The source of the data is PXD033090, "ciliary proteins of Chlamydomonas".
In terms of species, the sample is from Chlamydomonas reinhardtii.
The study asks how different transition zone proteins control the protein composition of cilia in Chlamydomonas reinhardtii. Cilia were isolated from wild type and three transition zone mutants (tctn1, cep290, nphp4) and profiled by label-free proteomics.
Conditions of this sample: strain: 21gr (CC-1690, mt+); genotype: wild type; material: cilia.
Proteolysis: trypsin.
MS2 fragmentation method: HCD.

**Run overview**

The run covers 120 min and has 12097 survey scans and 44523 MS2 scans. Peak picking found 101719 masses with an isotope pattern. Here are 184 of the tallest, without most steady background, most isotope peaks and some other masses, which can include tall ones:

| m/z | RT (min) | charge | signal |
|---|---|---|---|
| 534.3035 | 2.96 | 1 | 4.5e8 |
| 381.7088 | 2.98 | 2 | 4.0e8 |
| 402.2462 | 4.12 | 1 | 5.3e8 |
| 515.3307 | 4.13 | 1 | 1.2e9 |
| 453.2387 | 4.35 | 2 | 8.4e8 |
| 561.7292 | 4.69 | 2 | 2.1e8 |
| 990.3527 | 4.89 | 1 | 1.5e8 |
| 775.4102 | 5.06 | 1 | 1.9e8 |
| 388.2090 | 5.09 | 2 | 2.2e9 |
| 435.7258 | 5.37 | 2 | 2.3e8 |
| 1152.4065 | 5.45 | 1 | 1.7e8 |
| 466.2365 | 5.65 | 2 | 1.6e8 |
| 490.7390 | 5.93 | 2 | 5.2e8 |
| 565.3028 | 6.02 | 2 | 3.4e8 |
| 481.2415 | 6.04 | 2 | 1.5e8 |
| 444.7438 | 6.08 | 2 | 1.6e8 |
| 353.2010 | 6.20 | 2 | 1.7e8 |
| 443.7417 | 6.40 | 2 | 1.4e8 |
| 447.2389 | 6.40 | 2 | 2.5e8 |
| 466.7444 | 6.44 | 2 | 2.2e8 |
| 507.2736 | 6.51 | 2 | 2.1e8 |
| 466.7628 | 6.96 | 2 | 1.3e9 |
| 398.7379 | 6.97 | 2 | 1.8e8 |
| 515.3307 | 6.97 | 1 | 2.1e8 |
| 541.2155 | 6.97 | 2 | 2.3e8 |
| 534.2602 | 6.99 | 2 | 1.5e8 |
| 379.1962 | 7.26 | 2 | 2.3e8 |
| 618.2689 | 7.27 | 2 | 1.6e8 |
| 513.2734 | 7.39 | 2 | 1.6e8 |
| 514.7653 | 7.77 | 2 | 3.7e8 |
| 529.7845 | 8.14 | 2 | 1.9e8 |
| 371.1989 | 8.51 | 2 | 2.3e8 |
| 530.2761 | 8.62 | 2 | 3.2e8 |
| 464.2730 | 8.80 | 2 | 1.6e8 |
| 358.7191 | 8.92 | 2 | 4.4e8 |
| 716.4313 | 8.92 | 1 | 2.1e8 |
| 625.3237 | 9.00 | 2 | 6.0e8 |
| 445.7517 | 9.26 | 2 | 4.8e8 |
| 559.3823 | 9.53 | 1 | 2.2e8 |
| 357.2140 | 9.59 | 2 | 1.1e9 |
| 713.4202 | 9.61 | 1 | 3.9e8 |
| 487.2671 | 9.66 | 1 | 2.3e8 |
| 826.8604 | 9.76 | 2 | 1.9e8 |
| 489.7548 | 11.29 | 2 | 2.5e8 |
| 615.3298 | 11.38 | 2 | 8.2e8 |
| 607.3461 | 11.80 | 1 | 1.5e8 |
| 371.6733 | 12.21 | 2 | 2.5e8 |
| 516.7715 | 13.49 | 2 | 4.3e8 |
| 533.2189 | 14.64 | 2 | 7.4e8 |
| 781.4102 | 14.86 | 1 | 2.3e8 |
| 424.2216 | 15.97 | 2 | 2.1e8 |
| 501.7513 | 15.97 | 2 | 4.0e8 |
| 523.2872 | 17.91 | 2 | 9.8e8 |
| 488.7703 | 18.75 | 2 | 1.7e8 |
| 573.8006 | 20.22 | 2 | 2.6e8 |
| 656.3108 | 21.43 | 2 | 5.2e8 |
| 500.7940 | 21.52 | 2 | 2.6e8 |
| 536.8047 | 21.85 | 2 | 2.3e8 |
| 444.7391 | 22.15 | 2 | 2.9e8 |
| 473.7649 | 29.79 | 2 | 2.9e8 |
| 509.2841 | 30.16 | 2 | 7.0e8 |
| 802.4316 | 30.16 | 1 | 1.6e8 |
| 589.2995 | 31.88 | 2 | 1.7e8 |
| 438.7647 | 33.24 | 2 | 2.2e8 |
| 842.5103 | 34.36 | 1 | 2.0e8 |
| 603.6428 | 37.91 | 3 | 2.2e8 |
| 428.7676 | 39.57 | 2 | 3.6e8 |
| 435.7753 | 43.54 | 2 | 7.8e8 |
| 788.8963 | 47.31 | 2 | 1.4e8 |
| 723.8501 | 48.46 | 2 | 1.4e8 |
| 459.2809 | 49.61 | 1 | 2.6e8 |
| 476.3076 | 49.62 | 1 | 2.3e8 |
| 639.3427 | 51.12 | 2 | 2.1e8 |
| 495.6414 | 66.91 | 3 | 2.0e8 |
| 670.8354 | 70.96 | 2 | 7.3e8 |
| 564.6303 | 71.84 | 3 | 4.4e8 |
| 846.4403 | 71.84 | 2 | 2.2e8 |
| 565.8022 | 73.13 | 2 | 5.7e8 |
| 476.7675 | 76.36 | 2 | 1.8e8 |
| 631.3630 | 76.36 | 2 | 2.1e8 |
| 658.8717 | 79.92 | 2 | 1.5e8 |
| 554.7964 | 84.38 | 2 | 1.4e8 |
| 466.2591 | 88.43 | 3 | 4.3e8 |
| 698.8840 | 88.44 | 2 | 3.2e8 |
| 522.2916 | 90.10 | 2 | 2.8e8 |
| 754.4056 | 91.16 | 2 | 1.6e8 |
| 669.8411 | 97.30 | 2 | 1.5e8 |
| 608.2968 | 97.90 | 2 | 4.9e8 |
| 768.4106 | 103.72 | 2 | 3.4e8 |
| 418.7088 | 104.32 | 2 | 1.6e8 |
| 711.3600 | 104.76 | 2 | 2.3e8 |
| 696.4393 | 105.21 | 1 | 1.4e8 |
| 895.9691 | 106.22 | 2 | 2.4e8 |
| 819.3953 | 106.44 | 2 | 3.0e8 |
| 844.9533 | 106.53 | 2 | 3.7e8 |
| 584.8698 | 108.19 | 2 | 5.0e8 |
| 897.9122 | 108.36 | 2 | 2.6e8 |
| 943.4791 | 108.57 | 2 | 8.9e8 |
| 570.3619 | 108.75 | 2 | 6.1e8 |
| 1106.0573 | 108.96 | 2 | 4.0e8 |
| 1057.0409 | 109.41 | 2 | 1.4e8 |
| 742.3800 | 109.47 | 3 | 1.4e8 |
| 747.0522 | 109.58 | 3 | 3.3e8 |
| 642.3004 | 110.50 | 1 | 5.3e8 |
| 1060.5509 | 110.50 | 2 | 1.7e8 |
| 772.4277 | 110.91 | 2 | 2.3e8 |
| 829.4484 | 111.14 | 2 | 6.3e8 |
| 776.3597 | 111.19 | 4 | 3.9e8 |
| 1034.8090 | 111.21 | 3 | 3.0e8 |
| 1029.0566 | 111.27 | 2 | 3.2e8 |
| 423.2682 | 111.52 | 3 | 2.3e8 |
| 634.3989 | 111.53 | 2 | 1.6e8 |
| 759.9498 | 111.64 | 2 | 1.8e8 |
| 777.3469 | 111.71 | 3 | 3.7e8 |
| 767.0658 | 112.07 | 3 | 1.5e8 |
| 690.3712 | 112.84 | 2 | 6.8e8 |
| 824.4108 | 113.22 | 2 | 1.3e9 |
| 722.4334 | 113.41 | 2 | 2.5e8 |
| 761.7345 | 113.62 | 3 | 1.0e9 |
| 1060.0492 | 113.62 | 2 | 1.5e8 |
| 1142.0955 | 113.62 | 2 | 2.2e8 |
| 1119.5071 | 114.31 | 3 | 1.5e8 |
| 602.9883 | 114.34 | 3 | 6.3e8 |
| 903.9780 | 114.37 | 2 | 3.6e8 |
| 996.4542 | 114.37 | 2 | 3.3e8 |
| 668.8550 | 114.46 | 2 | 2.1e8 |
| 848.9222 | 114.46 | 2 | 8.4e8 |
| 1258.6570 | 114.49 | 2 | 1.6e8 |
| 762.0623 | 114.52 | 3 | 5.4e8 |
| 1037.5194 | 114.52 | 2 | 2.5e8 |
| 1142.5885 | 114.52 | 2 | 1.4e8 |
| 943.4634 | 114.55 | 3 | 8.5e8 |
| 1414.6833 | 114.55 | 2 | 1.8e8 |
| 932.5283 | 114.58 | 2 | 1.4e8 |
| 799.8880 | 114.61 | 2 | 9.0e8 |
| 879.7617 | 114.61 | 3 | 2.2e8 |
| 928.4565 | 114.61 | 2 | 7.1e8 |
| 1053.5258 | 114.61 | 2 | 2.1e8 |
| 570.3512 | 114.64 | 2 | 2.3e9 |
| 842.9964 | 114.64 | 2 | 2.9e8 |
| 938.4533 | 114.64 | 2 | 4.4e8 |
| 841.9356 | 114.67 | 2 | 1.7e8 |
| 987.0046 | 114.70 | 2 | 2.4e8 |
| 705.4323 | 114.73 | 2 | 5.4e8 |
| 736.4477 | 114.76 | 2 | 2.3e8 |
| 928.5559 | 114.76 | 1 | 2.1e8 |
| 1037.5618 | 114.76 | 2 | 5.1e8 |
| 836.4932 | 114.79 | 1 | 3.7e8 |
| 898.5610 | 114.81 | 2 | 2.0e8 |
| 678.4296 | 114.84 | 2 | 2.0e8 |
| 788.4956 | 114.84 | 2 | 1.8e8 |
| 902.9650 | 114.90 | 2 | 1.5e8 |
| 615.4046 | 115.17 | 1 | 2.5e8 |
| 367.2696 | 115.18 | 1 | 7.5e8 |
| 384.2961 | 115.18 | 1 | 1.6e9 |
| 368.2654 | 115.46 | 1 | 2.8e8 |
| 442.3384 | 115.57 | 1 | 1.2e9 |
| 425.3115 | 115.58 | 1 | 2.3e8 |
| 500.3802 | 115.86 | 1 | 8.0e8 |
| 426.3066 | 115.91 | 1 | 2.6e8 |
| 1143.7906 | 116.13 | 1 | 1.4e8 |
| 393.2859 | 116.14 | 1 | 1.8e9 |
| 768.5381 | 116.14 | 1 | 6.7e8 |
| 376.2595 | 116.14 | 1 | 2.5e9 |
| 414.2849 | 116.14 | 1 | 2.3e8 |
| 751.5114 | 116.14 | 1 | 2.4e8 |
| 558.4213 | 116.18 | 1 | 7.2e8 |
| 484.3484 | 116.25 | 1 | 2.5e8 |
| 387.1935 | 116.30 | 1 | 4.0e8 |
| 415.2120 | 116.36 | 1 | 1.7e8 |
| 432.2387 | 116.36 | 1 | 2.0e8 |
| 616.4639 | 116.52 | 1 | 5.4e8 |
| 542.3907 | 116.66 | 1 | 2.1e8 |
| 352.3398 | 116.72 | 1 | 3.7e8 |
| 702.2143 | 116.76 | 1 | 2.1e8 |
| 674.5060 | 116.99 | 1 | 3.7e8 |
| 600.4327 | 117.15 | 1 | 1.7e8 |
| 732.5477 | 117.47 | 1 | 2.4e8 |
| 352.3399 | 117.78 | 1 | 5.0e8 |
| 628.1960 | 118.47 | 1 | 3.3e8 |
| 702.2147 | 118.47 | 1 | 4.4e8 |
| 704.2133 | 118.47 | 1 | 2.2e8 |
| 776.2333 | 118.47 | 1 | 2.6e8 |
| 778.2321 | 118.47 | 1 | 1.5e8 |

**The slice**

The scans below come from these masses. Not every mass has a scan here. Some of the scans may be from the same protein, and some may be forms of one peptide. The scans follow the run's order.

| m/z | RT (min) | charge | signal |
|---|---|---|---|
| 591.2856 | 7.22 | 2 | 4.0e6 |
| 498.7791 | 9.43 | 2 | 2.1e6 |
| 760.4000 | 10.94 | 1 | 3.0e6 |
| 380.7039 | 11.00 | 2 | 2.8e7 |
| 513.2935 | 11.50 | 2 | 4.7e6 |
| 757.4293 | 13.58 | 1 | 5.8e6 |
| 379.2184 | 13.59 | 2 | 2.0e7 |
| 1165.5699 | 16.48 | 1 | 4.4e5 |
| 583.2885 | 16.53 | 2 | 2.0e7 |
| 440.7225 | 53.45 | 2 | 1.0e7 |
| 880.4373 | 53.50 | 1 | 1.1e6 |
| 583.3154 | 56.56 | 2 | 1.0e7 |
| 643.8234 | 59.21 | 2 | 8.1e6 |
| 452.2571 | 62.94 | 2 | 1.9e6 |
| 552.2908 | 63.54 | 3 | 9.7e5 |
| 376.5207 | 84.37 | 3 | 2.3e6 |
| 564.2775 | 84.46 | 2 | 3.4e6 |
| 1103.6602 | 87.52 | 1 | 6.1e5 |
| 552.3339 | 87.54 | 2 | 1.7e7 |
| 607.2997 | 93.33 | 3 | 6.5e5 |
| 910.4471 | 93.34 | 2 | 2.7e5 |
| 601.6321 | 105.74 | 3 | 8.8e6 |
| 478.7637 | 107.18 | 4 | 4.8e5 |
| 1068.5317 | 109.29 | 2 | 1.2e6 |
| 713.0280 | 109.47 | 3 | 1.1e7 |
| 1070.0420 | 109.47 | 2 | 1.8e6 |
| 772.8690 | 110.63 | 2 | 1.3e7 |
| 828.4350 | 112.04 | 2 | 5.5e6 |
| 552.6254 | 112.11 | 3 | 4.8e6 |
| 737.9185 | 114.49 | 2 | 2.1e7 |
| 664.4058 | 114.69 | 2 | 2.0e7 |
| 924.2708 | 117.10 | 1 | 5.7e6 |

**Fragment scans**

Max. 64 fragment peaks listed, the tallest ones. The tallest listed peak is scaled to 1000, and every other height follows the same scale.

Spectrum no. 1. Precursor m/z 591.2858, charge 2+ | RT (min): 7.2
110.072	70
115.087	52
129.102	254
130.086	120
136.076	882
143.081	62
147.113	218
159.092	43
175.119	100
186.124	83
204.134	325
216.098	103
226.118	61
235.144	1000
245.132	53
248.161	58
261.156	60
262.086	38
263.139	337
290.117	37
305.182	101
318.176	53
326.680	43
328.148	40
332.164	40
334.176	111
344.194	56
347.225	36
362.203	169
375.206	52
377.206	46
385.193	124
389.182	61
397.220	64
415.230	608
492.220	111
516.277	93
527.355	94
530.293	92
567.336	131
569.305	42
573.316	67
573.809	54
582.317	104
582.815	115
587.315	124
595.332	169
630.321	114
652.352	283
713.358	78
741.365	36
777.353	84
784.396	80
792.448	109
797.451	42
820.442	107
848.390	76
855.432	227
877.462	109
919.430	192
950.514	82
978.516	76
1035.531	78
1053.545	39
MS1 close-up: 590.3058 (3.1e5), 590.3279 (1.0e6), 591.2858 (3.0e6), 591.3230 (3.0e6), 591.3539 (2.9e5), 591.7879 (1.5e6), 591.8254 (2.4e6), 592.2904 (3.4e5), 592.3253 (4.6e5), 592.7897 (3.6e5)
Fragment assignments:
mz,ion
147.113,y1
204.134,y2
261.156,y3
318.176,y4
415.230,y5
516.277,y6
630.321,y7
777.353,y8
389.182,y8++
848.390,y9
919.430,y10
263.139,b2
334.176,b3
129.102,y1-H2O
130.086,y1-NH3
186.124,y2-H2O
713.358,y8-CH4SO
784.396,y9-CH4SO
855.432,y10-CH4SO
245.132,b2-H2O
235.144,a2
115.087,internal-AA-CO
143.081,internal-AA
216.098,internal-NT
262.086,internal-M[Oxidation]N
290.117,internal-AAM[Oxidation]
136.076,immonium Y
Candidates, best first:
1. YVAAM[Oxidation]NTPGGGK: very strong
From: Dynein gamma chain, flagellar outer arm (ODA2, Q39575)

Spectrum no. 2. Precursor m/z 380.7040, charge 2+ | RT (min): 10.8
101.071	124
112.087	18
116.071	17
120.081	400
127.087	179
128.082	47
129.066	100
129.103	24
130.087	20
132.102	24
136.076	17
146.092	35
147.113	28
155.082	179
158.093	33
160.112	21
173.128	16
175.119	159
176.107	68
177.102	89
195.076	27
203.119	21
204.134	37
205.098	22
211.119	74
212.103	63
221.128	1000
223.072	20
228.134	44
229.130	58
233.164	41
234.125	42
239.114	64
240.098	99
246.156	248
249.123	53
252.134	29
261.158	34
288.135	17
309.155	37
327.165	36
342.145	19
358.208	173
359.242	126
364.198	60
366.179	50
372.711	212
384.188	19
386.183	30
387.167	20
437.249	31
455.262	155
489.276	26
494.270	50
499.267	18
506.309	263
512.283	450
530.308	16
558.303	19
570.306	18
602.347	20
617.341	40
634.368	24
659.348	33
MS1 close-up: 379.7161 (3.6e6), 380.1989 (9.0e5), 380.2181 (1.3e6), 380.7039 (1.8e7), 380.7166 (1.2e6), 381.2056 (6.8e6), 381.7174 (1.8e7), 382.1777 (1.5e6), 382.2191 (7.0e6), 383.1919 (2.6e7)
Fragment assignments:
mz,ion
147.113,y1
204.134,y2
261.158,y3
358.208,y4
455.262,y5
228.134,y5++
512.283,y6
659.348,y7
249.123,b2
129.103,y1-H2O
130.087,y1-NH3
288.135,b3-H2O
221.128,a2
127.087,internal-GP-CO
155.082,internal-GP
177.102,internal-FG-CO
205.098,internal-FG
212.103,internal-PGG
252.134,internal-GPP
309.155,internal-GPPG
120.081,immonium F
Candidates, best first:
1. TFGPPGGK: very strong
From: Dynein gamma chain, flagellar outer arm (ODA2, Q39575)

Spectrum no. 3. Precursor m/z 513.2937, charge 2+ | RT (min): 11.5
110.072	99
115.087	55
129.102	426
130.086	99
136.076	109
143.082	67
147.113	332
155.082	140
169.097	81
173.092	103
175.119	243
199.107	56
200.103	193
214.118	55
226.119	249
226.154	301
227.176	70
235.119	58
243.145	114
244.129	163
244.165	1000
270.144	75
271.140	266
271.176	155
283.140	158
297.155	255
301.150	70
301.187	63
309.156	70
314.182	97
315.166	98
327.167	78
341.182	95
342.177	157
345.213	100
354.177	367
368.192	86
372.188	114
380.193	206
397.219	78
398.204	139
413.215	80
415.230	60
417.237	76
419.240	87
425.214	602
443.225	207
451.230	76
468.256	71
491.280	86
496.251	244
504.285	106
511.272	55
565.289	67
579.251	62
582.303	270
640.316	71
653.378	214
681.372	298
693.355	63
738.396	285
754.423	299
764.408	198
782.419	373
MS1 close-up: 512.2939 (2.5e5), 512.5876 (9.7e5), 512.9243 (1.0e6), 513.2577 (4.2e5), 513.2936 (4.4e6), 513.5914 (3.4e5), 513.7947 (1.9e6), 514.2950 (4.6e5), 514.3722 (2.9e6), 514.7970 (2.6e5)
Fragment assignments:
mz,ion
147.113,y1
244.165,y2
345.213,y3
419.240,b3
582.303,b4
681.372,b5
782.419,b6
129.102,y1-H2O
130.086,y1-NH3
226.154,y2-H2O
283.140,b4-NH3++
764.408,b6-H2O
653.378,a5
754.423,a6
504.285,precursor-H2O++
136.076,immonium Y
Candidates, best first:
1. RYVYVTPK: very strong
From: Dynein gamma chain, flagellar outer arm (ODA2, Q39575)

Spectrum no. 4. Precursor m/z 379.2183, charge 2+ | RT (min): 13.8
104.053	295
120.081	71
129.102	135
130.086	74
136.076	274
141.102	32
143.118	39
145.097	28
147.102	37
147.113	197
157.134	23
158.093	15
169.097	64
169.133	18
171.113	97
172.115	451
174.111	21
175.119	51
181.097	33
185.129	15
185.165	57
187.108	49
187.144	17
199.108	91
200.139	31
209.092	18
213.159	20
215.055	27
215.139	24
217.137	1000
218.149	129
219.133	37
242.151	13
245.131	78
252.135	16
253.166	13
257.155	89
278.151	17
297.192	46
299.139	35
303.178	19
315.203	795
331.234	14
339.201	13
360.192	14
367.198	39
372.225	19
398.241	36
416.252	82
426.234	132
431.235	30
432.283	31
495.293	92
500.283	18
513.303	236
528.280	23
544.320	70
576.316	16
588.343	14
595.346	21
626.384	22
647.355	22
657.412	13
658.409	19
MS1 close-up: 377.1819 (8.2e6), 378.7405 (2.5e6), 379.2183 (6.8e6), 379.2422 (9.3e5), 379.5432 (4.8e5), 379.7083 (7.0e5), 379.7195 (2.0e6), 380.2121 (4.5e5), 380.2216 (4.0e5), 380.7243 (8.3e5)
Fragment assignments:
mz,ion
147.113,y1
218.149,y2
315.203,y3
416.252,y4
513.303,y5
257.155,y5++
626.384,y6
245.131,b2
129.102,y1-H2O
130.086,y1-NH3
200.139,y2-H2O
297.192,y3-H2O
398.241,y4-H2O
495.293,y5-H2O
217.137,a2
141.102,internal-PA-CO
169.097,internal-PA
171.113,internal-PT-CO
181.097,internal-PT-H2O
199.108,internal-PT
367.198,internal-PTPA
104.053,immonium M
Candidates, best first:
1. MLPTPAK: very strong
From: Dynein gamma chain, flagellar outer arm (ODA2, Q39575)

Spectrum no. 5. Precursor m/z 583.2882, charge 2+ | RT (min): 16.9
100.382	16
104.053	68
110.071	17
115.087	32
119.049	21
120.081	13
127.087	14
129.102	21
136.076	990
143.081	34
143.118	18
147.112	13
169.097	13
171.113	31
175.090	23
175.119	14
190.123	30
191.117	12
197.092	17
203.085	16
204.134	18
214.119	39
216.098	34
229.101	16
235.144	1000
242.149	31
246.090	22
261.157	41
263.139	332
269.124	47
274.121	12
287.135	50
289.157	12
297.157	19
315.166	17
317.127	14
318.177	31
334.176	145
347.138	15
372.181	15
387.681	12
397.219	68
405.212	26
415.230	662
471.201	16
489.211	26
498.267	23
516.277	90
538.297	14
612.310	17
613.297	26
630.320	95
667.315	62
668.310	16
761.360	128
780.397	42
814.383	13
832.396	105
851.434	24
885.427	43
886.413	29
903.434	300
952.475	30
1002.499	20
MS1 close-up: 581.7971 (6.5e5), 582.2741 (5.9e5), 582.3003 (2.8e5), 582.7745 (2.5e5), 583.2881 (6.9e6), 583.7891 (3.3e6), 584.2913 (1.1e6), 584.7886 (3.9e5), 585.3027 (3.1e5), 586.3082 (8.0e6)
Compared with scan 1, this peptide measures about 16.00 Da lighter. The peaks in common include scan 1's b3, y1, y2, y3, y4, y5, y6 and y7. Moved by the same mass: scan 1's y8 to 761.360, y9 to 832.396, y10 to 903.434.
Fragment assignments:
mz,ion
147.112,y1
204.134,y2
261.157,y3
318.177,y4
415.230,y5
516.277,y6
630.320,y7
761.360,y8
832.396,y9
903.434,y10
1002.499,y11
263.139,b2
334.176,b3
405.212,b4
129.102,y1-H2O
498.267,y6-H2O
612.310,y7-H2O
613.297,y7-NH3
372.181,y8-H2O++
814.383,y9-H2O
885.427,y10-H2O
886.413,y10-NH3
235.144,a2
115.087,internal-AA-CO
143.081,internal-AA
143.118,internal-VA-CO
171.113,internal-VA
175.090,internal-AM-CO
203.085,internal-AM
216.098,internal-NT
242.149,internal-VAA
246.090,internal-MN
269.124,internal-PGGG
274.121,internal-AAM
317.127,internal-AMN
347.138,internal-MNT
104.053,immonium M
136.076,immonium Y
Candidates, best first:
1. YVAAMNTPGGGK: very strong
From: Dynein gamma chain, flagellar outer arm (ODA2, Q39575)

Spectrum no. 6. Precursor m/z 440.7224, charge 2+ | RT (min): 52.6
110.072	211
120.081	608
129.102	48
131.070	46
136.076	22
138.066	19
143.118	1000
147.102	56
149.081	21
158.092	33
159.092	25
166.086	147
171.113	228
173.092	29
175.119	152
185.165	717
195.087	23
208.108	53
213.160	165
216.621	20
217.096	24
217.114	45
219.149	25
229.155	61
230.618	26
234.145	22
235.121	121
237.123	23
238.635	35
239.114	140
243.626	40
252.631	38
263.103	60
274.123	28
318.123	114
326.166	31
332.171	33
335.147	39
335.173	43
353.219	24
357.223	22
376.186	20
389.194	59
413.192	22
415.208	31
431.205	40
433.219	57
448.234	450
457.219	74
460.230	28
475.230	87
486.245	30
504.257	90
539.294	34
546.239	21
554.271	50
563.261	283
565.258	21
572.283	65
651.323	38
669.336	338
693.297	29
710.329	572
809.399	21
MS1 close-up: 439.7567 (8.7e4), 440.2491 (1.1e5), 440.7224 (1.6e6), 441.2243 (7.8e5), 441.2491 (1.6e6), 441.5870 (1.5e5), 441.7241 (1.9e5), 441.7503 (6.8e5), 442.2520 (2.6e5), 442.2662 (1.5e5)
Fragment assignments:
mz,ion
175.119,y1
335.147,y2
448.234,y3
563.261,y4
710.329,y5
809.399,y6
171.113,b2
158.092,y1-NH3
318.123,y2-NH3
431.205,y3-NH3
546.239,y4-NH3
693.297,y5-NH3
143.118,a2
263.103,internal-FD
274.123,internal-LC[Carbamidomethyl]
376.186,internal-FDL
120.081,immonium F
Candidates, best first:
1. AVFDLC[Carbamidomethyl]R: very strong
From: Dynein gamma chain, flagellar outer arm (ODA2, Q39575)

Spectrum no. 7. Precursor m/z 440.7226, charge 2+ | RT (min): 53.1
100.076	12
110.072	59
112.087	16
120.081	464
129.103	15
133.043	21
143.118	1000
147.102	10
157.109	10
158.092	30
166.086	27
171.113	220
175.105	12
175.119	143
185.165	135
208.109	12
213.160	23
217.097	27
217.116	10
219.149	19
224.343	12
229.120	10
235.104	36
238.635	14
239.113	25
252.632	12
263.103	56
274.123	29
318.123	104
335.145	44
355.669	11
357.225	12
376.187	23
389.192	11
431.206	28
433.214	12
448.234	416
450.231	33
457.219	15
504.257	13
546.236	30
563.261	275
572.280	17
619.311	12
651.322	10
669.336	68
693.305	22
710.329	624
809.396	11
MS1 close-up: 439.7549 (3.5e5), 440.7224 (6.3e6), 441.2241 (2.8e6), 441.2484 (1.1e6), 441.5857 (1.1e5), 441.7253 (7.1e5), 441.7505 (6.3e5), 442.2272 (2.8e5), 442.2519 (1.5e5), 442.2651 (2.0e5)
The same precursor as scan 6. The peaks in common include that scan's b2, y1, y3, y4, y5 and y6.
Fragment assignments:
mz,ion
175.119,y1
448.234,y3
563.261,y4
710.329,y5
355.669,y5++
809.396,y6
171.113,b2
157.109,y1-H2O
158.092,y1-NH3
318.123,y2-NH3
431.206,y3-NH3
546.236,y4-NH3
693.305,y5-NH3
143.118,a2
229.120,internal-DL
263.103,internal-FD
274.123,internal-LC[Carbamidomethyl]
376.187,internal-FDL
112.087,immonium R-NH3
120.081,immonium F
133.043,immonium C(cam)
Candidates, best first:
1. AVFDLC[Carbamidomethyl]R: very strong
From: Dynein gamma chain, flagellar outer arm (ODA2, Q39575)

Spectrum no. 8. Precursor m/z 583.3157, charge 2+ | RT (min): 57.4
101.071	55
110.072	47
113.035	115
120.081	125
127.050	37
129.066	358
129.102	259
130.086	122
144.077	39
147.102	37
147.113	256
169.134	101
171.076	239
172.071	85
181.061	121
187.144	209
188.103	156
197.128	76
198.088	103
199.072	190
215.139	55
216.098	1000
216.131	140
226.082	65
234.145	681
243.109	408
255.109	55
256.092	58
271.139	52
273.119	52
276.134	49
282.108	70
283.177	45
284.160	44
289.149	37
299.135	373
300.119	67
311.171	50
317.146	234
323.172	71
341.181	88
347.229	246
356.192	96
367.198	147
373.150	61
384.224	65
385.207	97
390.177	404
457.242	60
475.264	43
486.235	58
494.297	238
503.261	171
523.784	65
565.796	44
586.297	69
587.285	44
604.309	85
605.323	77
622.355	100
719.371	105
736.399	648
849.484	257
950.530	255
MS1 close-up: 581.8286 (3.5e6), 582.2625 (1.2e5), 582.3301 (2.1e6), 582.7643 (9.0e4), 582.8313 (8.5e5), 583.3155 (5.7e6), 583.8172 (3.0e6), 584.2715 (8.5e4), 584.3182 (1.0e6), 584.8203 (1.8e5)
Fragment assignments:
mz,ion
147.113,y1
234.145,y2
347.229,y3
494.297,y4
622.355,y5
736.399,y6
849.484,y7
950.530,y8
216.098,b2
317.146,b3
129.102,y1-H2O
130.086,y1-NH3
719.371,y6-NH3
523.784,y9-H2O++
198.088,b2-H2O
199.072,b2-NH3
299.135,b3-H2O
300.119,b3-NH3
188.103,a2
289.149,a3
187.144,internal-TI-CO
197.128,internal-TI-H2O
215.139,internal-TI
243.109,internal-NQ
276.134,internal-QF
356.192,internal-INQ
390.177,internal-NQF
457.242,internal-TINQ
503.261,internal-INQF
101.071,immonium Q
120.081,immonium F
Candidates, best first:
1. TNTINQFISK: very strong
From: Dynein gamma chain, flagellar outer arm (ODA2, Q39575)

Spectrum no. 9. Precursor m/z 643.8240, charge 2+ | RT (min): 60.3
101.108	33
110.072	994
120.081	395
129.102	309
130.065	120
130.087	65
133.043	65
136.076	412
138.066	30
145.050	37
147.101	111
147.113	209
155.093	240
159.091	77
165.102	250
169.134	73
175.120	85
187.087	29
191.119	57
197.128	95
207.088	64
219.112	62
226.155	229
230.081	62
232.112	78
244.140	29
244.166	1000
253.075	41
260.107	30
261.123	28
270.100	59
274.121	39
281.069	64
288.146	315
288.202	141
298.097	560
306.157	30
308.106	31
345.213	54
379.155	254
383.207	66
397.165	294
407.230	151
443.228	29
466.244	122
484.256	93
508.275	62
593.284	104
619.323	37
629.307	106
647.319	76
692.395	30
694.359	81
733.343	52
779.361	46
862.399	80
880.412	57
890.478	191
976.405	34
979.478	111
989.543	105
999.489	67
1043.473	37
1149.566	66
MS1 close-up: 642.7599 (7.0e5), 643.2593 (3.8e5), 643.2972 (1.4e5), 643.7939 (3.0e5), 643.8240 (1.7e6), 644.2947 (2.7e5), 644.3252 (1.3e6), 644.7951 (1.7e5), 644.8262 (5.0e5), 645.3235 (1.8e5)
Fragment assignments:
mz,ion
147.113,y1
244.166,y2
407.230,y3
508.275,y4
694.359,y5
890.478,y7
989.543,y8
1149.566,y9
298.097,b2
397.165,b3
593.284,b5
779.361,b6
880.412,b7
1043.473,b8
129.102,y1-H2O
130.087,y1-NH3
226.155,y2-H2O
379.155,b3-H2O
288.146,b5-H2O++
862.399,b7-H2O
270.100,a2
169.134,internal-VP-CO
197.128,internal-VP
232.112,internal-C[Carbamidomethyl]V-CO
260.107,internal-C[Carbamidomethyl]V
261.123,internal-YP
383.207,internal-PVW
484.256,internal-PVWT
647.319,internal-PVWTY
101.108,immonium K
110.072,immonium H
133.043,immonium C(cam)
136.076,immonium Y
159.091,immonium W
Candidates, best first:
1. HC[Carbamidomethyl]VPVWTYPK: very strong
From: Dynein gamma chain, flagellar outer arm (ODA2, Q39575)

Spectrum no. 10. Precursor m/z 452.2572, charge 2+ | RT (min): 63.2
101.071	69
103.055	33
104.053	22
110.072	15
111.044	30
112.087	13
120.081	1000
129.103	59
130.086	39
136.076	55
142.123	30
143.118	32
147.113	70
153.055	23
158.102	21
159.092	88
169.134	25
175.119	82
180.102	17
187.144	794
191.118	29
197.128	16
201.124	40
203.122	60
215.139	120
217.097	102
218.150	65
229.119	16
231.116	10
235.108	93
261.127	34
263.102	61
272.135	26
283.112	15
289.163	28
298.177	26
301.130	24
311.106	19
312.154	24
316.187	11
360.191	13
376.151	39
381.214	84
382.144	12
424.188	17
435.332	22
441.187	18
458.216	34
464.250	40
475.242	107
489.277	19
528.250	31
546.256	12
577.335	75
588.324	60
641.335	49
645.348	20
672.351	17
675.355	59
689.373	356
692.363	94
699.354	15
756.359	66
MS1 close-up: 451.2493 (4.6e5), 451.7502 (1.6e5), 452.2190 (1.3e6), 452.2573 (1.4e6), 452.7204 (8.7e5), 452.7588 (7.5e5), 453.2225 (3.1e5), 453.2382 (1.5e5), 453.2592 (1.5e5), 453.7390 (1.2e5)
Fragment assignments:
mz,ion
175.119,y1
289.163,y2
475.242,y3
588.324,y4
689.373,y5
215.139,b2
316.187,b3
272.135,y2-NH3
458.216,y3-NH3
672.351,y5-NH3
197.128,b2-H2O
298.177,b3-H2O
187.144,a2
112.087,immonium R-NH3
159.092,immonium W
Candidates, best first:
1. TITLWNR: very strong
From: Dynein gamma chain, flagellar outer arm (ODA2, Q39575)

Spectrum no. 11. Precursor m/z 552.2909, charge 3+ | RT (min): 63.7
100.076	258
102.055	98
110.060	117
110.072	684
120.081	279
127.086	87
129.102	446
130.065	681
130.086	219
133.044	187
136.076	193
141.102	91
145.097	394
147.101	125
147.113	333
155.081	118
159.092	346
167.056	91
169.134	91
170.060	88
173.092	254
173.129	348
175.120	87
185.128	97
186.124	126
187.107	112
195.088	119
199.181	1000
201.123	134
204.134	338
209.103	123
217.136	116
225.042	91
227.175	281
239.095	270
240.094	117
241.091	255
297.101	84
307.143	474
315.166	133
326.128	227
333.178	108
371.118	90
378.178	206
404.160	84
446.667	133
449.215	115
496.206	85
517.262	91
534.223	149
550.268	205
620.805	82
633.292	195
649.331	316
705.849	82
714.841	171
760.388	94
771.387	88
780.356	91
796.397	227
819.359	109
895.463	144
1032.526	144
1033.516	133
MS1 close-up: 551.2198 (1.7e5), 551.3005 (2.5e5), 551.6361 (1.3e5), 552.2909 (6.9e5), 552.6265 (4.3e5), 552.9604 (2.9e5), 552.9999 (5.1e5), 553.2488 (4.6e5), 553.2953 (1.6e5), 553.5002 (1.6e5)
Fragment assignments:
mz,ion
147.113,y1
307.143,y2
378.178,y3
449.215,y4
550.268,y5
649.331,y6
796.397,y7
895.463,y8
1032.526,y9
620.805,y11++
714.841,y13++
771.387,y14++
227.175,b2
760.388,b7
129.102,y1-H2O
130.086,y1-NH3
705.849,y13-H2O++
199.181,a2
145.097,internal-TA-CO
155.081,internal-TA-H2O
173.092,internal-TA
173.129,internal-VT-CO
195.088,internal-GH
201.123,internal-VT
209.103,internal-HA
326.128,internal-MGH
404.160,internal-TAAC[Carbamidomethyl]
110.072,immonium H
120.081,immonium F
133.044,immonium C(cam)
Candidates, best first:
1. LLMGHAHVFVTAAC[Carbamidomethyl]K: very strong
From: Dynein gamma chain, flagellar outer arm (ODA2, Q39575)

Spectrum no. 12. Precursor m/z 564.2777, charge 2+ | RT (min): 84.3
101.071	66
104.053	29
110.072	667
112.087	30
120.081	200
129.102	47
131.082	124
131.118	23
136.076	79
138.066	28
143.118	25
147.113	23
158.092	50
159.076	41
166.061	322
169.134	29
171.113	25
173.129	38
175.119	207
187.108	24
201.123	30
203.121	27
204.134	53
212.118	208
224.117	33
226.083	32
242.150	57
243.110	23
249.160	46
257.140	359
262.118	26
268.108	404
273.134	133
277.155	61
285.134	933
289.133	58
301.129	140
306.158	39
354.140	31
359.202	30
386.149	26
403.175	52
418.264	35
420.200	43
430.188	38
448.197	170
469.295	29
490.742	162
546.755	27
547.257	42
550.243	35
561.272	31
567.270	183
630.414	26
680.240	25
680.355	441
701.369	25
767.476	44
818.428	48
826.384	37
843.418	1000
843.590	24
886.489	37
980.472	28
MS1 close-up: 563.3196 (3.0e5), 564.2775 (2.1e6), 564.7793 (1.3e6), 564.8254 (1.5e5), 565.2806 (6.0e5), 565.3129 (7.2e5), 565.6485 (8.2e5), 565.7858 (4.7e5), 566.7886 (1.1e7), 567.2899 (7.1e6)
Fragment assignments:
mz,ion
175.119,y1
306.158,y2
420.200,y3
567.270,y4
680.355,y5
843.418,y6
980.472,y7
490.742,y7++
285.134,b2
448.197,b3
158.092,y1-NH3
289.133,y2-NH3
403.175,y3-NH3
550.243,y4-NH3
826.384,y6-NH3
430.188,b3-H2O
257.140,a2
249.160,internal-YL-CO
262.118,internal-FN
273.134,internal-HY-CO
277.155,internal-YL
301.129,internal-HY
104.053,immonium M
110.072,immonium H
112.087,immonium R-NH3
120.081,immonium F
136.076,immonium Y
Candidates, best first:
1. FHYLFNMR: very strong
From: Dynein gamma chain, flagellar outer arm (ODA2, Q39575)

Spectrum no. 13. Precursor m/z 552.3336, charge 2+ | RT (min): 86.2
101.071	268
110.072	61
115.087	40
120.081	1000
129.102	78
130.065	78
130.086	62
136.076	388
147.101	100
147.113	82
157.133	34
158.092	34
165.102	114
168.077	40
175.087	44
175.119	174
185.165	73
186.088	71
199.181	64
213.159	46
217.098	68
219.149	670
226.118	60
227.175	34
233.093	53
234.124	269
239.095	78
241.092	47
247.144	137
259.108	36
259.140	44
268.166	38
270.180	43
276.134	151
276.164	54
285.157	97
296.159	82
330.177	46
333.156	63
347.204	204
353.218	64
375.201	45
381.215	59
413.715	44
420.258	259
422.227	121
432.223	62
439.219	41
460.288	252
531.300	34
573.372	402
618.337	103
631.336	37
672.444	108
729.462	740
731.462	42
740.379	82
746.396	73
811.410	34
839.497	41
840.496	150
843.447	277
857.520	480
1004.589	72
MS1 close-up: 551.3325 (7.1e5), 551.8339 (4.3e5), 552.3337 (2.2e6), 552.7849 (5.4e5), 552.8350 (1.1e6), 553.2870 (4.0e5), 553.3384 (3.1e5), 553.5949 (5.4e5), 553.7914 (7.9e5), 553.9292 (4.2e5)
Fragment assignments:
mz,ion
175.119,y1
276.164,y2
347.204,y3
460.288,y4
573.372,y5
672.444,y6
729.462,y7
857.520,y8
1004.589,y9
247.144,b2
375.201,b3
432.223,b4
158.092,y1-NH3
259.140,y2-NH3
330.177,y3-NH3
840.496,y8-NH3
420.258,y8-H2O++
219.149,a2
185.165,internal-VI-CO
186.088,internal-QG
199.181,internal-IL-CO
213.159,internal-VI
227.175,internal-IL
270.180,internal-GVI
276.134,internal-FQ
285.157,internal-QGV
333.156,internal-FQG
101.071,immonium Q
120.081,immonium F
Candidates, best first:
1. VFQGVILATR: very strong
From: Dynein gamma chain, flagellar outer arm (ODA2, Q39575)

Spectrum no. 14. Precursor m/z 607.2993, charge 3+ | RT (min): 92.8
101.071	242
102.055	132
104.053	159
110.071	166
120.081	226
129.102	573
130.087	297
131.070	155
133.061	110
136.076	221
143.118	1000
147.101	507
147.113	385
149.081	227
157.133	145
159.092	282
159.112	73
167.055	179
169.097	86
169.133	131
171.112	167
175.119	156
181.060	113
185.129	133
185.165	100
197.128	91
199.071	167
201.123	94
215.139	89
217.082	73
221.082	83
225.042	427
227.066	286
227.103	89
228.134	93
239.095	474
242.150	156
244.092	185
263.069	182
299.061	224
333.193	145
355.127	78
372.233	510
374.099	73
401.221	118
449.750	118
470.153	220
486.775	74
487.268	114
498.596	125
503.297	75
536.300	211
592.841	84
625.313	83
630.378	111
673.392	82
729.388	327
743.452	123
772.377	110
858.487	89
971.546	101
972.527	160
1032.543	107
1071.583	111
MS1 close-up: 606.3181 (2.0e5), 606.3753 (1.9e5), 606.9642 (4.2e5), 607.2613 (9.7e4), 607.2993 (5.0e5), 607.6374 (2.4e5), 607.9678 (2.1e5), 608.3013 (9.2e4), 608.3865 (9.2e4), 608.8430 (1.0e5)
Fragment assignments:
mz,ion
147.113,y1
630.378,y5
743.452,y6
372.233,y6++
858.487,y7
972.527,y8
486.775,y8++
1071.583,y9
536.300,y9++
592.841,y10++
129.102,y1-H2O
130.087,y1-NH3
227.066,b2-H2O
355.127,b3-H2O
470.153,b4-H2O
102.055,a1
217.082,a2
101.071,immonium Q
104.053,immonium M
Candidates, best first:
1. EDQDM[Oxidation]IVNDIRPVMK via the M+1 peak: very strong
From: Dynein gamma chain, flagellar outer arm (ODA2, Q39575)

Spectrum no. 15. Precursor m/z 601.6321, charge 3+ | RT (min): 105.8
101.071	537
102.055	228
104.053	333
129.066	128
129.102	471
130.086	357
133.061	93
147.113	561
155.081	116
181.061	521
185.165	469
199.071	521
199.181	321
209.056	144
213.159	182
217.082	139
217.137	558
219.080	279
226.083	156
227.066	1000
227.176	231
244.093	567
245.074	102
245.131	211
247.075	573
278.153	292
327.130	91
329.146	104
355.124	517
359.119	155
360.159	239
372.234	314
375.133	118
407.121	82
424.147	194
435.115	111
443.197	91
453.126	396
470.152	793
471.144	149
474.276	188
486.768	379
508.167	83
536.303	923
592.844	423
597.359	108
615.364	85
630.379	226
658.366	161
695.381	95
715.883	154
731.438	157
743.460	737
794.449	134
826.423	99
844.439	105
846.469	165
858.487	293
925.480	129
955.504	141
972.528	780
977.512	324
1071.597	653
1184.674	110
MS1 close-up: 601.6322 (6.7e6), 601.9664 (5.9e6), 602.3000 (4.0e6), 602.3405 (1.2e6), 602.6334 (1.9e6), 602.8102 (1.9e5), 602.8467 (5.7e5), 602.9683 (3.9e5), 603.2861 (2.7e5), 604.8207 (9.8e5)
Fragment assignments:
mz,ion
147.113,y1
278.153,y2
474.276,y4
630.379,y5
743.460,y6
372.234,y6++
858.487,y7
972.528,y8
486.768,y8++
1071.597,y9
536.303,y9++
1184.674,y10
592.844,y10++
658.366,y11++
715.883,y12++
245.074,b2
129.102,y1-H2O
130.086,y1-NH3
955.504,y8-NH3
227.066,b2-H2O
355.124,b3-H2O
470.152,b4-H2O
102.055,a1
217.082,a2
185.165,internal-IV-CO
213.159,internal-IV
217.137,internal-MI-CO
219.080,internal-DM-CO
244.093,internal-DQ
245.131,internal-MI
247.075,internal-DM
329.146,internal-VND
359.119,internal-DQD
360.159,internal-DMI
375.133,internal-QDM
101.071,immonium Q
104.053,immonium M
Candidates, best first:
1. EDQDMIVNDIRPVMK: very strong
From: Dynein gamma chain, flagellar outer arm (ODA2, Q39575)

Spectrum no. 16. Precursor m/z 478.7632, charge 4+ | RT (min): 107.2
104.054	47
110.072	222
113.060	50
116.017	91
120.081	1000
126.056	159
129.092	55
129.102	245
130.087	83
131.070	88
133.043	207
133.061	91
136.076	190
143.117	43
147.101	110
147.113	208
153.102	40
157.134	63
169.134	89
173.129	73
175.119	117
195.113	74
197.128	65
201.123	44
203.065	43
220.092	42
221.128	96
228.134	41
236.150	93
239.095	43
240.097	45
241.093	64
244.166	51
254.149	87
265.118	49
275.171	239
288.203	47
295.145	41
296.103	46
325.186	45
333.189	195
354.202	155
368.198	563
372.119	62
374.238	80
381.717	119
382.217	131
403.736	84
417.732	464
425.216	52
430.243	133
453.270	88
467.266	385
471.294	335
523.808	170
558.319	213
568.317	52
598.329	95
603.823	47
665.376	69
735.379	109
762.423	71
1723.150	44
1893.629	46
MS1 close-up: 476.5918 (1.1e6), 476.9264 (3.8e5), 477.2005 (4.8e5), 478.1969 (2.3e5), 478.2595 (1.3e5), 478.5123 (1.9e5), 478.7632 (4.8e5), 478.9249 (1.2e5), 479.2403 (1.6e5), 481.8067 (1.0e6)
Fragment assignments:
mz,ion
147.113,y1
275.171,y3
374.238,y4
471.294,y5
236.150,y5++
558.319,y6
598.329,b5
368.198,b6++
417.732,b7++
467.266,b8++
523.808,b9++
603.823,b10++
129.102,y1-H2O
130.087,y1-NH3
201.123,y2-NH3
169.134,internal-PV-CO
197.128,internal-PV
228.134,internal-NL
254.149,internal-PVG
325.186,internal-PVGA
110.072,immonium H
133.043,immonium C(cam)
Candidates, best first:
1. VRDNLHVVLC[Carbamidomethyl]FSPVGAK via the M+1 peak: very strong
From: Dynein gamma chain, flagellar outer arm (ODA2, Q39575)

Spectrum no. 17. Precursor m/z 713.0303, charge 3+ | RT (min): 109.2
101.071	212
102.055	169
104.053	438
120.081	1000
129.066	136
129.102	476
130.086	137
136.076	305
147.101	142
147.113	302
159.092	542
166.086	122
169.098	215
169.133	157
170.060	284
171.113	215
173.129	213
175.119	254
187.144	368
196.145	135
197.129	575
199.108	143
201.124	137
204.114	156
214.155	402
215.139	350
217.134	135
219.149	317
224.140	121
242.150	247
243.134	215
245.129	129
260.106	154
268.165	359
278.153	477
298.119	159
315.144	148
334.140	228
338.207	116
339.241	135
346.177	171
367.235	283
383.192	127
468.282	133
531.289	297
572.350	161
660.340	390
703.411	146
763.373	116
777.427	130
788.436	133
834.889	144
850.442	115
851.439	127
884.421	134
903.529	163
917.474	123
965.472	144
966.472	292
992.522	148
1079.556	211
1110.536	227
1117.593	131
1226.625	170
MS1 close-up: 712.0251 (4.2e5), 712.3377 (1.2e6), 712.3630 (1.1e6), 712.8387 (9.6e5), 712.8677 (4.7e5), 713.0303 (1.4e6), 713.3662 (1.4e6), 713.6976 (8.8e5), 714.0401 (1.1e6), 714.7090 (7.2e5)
Fragment assignments:
mz,ion
147.113,y1
278.153,y2
660.340,y6
788.436,y7
917.474,y8
1117.593,y10
763.373,y14++
242.150,b2
129.102,y1-H2O
130.086,y1-NH3
224.140,b2-H2O
338.207,b3-NH3
101.071,a1
214.155,a2
268.165,internal-PIG
339.241,internal-KPI
383.192,internal-PIGD
468.282,internal-LEKP
102.055,immonium E
104.053,immonium M
136.076,immonium Y
Candidates, best first:
1. QLLEQGGMYSLEKPIGDMK: strong
From: Dynein gamma chain, flagellar outer arm (ODA2, Q39575)

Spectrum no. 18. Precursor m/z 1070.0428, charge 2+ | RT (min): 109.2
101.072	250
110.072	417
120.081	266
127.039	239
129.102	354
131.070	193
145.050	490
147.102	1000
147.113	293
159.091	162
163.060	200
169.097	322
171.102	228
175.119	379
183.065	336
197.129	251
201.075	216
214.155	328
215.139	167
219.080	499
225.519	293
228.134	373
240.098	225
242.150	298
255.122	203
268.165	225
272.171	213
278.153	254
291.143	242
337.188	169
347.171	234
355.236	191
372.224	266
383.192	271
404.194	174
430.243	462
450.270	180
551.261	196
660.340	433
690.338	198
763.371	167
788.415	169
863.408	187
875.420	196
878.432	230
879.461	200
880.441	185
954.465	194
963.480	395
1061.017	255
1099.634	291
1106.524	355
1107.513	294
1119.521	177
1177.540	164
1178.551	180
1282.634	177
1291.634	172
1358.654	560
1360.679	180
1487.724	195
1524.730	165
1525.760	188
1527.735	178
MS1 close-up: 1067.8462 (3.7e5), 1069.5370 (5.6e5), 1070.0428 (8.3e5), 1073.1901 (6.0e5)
Fragment assignments:
mz,ion
147.113,y1
278.153,y2
660.340,y6
763.371,y14++
242.150,b2
355.236,b3
1107.513,b10
129.102,y1-H2O
101.072,a1
214.155,a2
Candidates, best first:
1. QLLEQGGMYSLEKPIGDMK via the M+2 peak: moderate
From: Dynein gamma chain, flagellar outer arm (ODA2, Q39575), if the peptide is right

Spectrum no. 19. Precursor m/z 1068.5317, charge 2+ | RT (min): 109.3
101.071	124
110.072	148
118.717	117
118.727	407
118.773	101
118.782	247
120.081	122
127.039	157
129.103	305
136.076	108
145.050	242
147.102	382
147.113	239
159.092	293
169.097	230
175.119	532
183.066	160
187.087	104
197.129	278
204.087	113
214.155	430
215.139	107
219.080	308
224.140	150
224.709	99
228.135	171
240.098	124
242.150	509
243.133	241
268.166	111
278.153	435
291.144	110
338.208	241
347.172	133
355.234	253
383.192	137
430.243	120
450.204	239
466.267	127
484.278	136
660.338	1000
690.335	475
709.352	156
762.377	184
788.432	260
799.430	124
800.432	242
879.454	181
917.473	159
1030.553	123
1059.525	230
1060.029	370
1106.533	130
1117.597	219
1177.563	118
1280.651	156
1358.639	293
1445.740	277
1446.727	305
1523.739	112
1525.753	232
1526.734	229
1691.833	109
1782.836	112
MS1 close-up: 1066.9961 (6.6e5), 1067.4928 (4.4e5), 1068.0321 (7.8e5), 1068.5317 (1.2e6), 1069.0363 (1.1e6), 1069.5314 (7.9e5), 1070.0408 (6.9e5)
Compared with scan 17, this peptide measures about 1.02 Da lighter. Recurring here: scan 17's y1, y2, y6, y7, y8 and y10.
Fragment assignments:
mz,ion
147.113,y1
278.153,y2
450.204,y4
660.338,y6
788.432,y7
917.473,y8
1030.553,y9
1117.597,y10
1280.651,y11
338.208,b3
709.352,b7
129.103,y1-H2O
1523.739,y14-H2O
762.377,y14-H2O++
197.129,a2
1059.525,precursor-H2O++
268.166,internal-PIG
383.192,internal-PIGD
484.278,internal-LLEQ
101.071,immonium Q
136.076,immonium Y
1060.029,precursor-H2O++ isotope
Candidates, best first:
1. [Gln->pyro-Glu]-QLLEQGGM[Oxidation]YSLEKPIGDMK: strong
From: Dynein gamma chain, flagellar outer arm (ODA2, Q39575)

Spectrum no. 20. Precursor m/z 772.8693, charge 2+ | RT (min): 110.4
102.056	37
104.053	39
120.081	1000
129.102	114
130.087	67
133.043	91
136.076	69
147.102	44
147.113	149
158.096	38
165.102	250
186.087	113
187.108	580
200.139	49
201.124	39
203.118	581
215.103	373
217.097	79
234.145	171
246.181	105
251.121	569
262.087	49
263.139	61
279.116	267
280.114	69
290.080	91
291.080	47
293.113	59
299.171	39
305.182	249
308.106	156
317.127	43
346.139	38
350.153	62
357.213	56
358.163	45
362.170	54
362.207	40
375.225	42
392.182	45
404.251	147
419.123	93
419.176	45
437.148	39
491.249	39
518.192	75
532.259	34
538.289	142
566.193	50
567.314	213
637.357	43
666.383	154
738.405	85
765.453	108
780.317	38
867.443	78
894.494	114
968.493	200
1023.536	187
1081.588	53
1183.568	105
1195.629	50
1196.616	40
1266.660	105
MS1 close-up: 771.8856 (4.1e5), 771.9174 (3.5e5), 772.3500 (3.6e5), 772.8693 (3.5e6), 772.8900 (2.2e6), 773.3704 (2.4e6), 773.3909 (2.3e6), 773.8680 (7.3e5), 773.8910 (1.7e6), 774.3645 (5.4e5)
Fragment assignments:
mz,ion
147.113,y1
234.145,y2
305.182,y3
404.251,y4
567.314,y5
666.383,y6
765.453,y7
894.494,y8
1023.536,y9
1183.568,y10
215.103,b2
362.170,b3
129.102,y1-H2O
130.087,y1-NH3
187.108,a2
262.087,internal-C[Carbamidomethyl]E-CO
263.139,internal-VY
280.114,internal-FC[Carbamidomethyl]-CO
290.080,internal-C[Carbamidomethyl]E
308.106,internal-FC[Carbamidomethyl]
358.163,internal-EEV
362.207,internal-VVY
419.123,internal-C[Carbamidomethyl]EE
437.148,internal-FC[Carbamidomethyl]E
491.249,internal-EVVY
518.192,internal-C[Carbamidomethyl]EEV
566.193,internal-FC[Carbamidomethyl]EE
102.056,immonium E
120.081,immonium F
133.043,immonium C(cam)
136.076,immonium Y
Candidates, best first:
1. DVFC[Carbamidomethyl]EEVVYVASK: very strong
From: Dynein gamma chain, flagellar outer arm (ODA2, Q39575)

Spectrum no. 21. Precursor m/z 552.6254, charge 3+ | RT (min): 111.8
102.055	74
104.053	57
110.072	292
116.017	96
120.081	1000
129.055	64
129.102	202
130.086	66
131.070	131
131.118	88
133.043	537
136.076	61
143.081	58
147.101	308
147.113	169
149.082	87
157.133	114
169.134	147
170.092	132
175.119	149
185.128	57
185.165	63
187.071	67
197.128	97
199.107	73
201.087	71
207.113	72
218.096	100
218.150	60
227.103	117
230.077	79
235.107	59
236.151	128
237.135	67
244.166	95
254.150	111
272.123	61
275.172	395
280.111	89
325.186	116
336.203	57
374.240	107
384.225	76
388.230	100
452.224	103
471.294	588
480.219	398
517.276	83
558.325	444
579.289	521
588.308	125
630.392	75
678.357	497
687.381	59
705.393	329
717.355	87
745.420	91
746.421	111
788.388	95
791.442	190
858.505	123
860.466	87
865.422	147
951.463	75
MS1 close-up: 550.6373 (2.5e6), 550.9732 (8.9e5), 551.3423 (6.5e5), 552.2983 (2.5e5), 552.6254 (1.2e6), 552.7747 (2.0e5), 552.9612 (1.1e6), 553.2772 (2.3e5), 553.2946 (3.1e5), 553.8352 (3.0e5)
Fragment assignments:
mz,ion
147.113,y1
218.150,y2
275.172,y3
374.240,y4
471.294,y5
236.151,y5++
558.325,y6
705.393,y7
865.422,y8
230.077,b2
480.219,b4
579.289,b5
678.357,b6
791.442,b7
951.463,b8
129.102,y1-H2O
130.086,y1-NH3
687.381,y7-H2O
452.224,a4
169.134,internal-PV-CO
197.128,internal-PV
207.113,internal-FS-CO
235.107,internal-FS
237.135,internal-HV
254.150,internal-PVG
325.186,internal-PVGA
336.203,internal-HVV
110.072,immonium H
120.081,immonium F
133.043,immonium C(cam)
Candidates, best first:
1. DNLHVVLC[Carbamidomethyl]FSPVGAK: very strong
From: Dynein gamma chain, flagellar outer arm (ODA2, Q39575)

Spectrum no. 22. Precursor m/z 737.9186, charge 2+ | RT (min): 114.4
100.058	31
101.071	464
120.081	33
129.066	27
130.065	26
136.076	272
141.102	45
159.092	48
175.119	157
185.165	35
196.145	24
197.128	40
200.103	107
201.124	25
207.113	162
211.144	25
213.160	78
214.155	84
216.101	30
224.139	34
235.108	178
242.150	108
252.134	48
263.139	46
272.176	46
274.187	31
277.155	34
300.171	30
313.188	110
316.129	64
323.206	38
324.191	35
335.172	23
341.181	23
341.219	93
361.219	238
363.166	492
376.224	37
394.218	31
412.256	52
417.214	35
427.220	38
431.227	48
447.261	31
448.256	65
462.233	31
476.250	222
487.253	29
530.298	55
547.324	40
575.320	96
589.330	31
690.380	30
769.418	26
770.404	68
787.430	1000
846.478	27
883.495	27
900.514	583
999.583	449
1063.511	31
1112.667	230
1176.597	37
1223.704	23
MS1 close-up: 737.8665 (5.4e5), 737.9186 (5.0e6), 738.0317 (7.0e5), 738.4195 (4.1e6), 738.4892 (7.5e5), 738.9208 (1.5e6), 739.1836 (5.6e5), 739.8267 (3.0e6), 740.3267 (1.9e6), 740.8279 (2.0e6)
Fragment assignments:
mz,ion
175.119,y1
274.187,y2
361.219,y3
589.330,y5
690.380,y6
787.430,y7
394.218,y7++
900.514,y8
1112.667,y10
235.108,b2
363.166,b3
476.250,b4
575.320,b5
999.583,b9
769.418,y7-H2O
770.404,y7-NH3
883.495,y8-NH3
1223.704,y11-NH3
207.113,a2
335.172,a3
448.256,a4
547.324,a5
185.165,internal-LV-CO
200.103,internal-AQ
211.144,internal-IP
213.160,internal-LV
214.155,internal-QL-CO
242.150,internal-QL
313.188,internal-AQL
341.219,internal-QLV
412.256,internal-AQLV
427.220,internal-PTLD
101.071,immonium Q
136.076,immonium Y
Candidates, best first:
1. YAQLVIPTLDSVR: very strong
From: Dynein gamma chain, flagellar outer arm (ODA2, Q39575)

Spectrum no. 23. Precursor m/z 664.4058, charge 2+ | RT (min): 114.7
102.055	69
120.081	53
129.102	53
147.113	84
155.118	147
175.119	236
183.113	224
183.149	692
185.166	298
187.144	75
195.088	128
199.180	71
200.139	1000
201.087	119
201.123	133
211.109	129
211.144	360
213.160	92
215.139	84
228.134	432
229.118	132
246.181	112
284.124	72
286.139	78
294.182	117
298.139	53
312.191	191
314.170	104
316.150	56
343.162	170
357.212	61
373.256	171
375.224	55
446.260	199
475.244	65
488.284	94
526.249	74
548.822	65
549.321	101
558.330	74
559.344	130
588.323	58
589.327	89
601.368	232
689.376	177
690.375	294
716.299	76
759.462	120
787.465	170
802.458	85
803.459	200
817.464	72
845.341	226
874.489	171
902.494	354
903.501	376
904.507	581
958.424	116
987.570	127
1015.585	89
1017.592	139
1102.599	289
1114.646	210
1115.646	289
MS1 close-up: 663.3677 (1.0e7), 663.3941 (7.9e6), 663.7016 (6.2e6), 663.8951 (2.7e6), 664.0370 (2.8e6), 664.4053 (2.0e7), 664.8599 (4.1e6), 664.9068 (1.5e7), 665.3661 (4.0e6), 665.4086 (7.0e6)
Fragment assignments:
mz,ion
175.119,y1
475.244,y3
588.323,y4
689.376,y5
802.458,y6
903.501,y7
213.160,b2
548.822,y9-NH3++
185.166,a2
549.321,y9-NH3++ isotope
589.327,y4 isotope
690.375,y5 isotope
803.459,y6 isotope
904.507,y7 isotope
Candidates, best first:
1. LVPLTITLWNR via the M+2 peak: strong
From: Dynein gamma chain, flagellar outer arm (ODA2, Q39575)

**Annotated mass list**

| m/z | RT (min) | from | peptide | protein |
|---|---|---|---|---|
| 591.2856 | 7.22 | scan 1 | YVAAM[Oxidation]NTPGGGK | ODA2 |
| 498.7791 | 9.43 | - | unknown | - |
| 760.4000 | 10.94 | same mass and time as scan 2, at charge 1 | TFGPPGGK | ODA2 |
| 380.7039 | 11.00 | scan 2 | TFGPPGGK | ODA2 |
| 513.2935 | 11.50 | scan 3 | RYVYVTPK | ODA2 |
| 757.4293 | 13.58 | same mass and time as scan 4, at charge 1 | MLPTPAK | ODA2 |
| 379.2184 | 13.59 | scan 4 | MLPTPAK | ODA2 |
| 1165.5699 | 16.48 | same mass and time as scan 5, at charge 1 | YVAAMNTPGGGK | ODA2 |
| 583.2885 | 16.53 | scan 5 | YVAAMNTPGGGK | ODA2 |
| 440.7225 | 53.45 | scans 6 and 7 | AVFDLC[Carbamidomethyl]R | ODA2 |
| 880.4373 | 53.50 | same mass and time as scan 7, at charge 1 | AVFDLC[Carbamidomethyl]R | ODA2 |
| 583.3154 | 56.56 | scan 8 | TNTINQFISK | ODA2 |
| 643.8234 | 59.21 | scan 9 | HC[Carbamidomethyl]VPVWTYPK | ODA2 |
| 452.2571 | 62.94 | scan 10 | TITLWNR | ODA2 |
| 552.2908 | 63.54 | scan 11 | LLMGHAHVFVTAAC[Carbamidomethyl]K | ODA2 |
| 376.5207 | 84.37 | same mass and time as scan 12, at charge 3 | FHYLFNMR | ODA2 |
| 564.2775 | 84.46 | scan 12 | FHYLFNMR | ODA2 |
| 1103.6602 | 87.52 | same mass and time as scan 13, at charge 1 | VFQGVILATR | ODA2 |
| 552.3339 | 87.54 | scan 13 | VFQGVILATR | ODA2 |
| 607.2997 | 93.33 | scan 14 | EDQDM[Oxidation]IVNDIRPVMK via the M+1 peak | ODA2 |
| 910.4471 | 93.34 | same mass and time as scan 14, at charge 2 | EDQDM[Oxidation]IVNDIRPVMK via the M+1 peak | ODA2 |
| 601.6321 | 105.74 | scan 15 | EDQDMIVNDIRPVMK | ODA2 |
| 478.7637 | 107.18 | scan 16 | VRDNLHVVLC[Carbamidomethyl]FSPVGAK via the M+1 peak | ODA2 |
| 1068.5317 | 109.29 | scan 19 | [Gln->pyro-Glu]-QLLEQGGM[Oxidation]YSLEKPIGDMK | ODA2 |
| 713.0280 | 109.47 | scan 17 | QLLEQGGMYSLEKPIGDMK | ODA2 |
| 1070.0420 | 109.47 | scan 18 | QLLEQGGMYSLEKPIGDMK via the M+2 peak (uncertain) | ODA2, if the peptide is right |
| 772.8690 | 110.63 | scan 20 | DVFC[Carbamidomethyl]EEVVYVASK | ODA2 |
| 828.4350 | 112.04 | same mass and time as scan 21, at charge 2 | DNLHVVLC[Carbamidomethyl]FSPVGAK | ODA2 |
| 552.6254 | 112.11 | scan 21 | DNLHVVLC[Carbamidomethyl]FSPVGAK | ODA2 |
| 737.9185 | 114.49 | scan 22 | YAQLVIPTLDSVR | ODA2 |
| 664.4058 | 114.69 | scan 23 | LVPLTITLWNR via the M+2 peak | ODA2 |
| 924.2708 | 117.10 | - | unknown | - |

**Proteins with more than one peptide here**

- Scans 1, 2, 3, 4, 5, 6, 7, 8, 9, 10, 11, 12, 13, 14, 15, 16, 17, 19, 20, 21, 22 and 23: 18 peptides of Dynein gamma chain, flagellar outer arm (ODA2, Q39575). These scans cover residues 2378-2387, 2394-2406, 2432-2441, 2478-2485, 2513-2531, 2538-2549, 2588-2611, 2616-2630, 2635-2644, 2696-2702, 2886-2900, 2921-2937, 2990-3004 and 3012-3019 of its 4485 residues. Scan 18 may belong here too.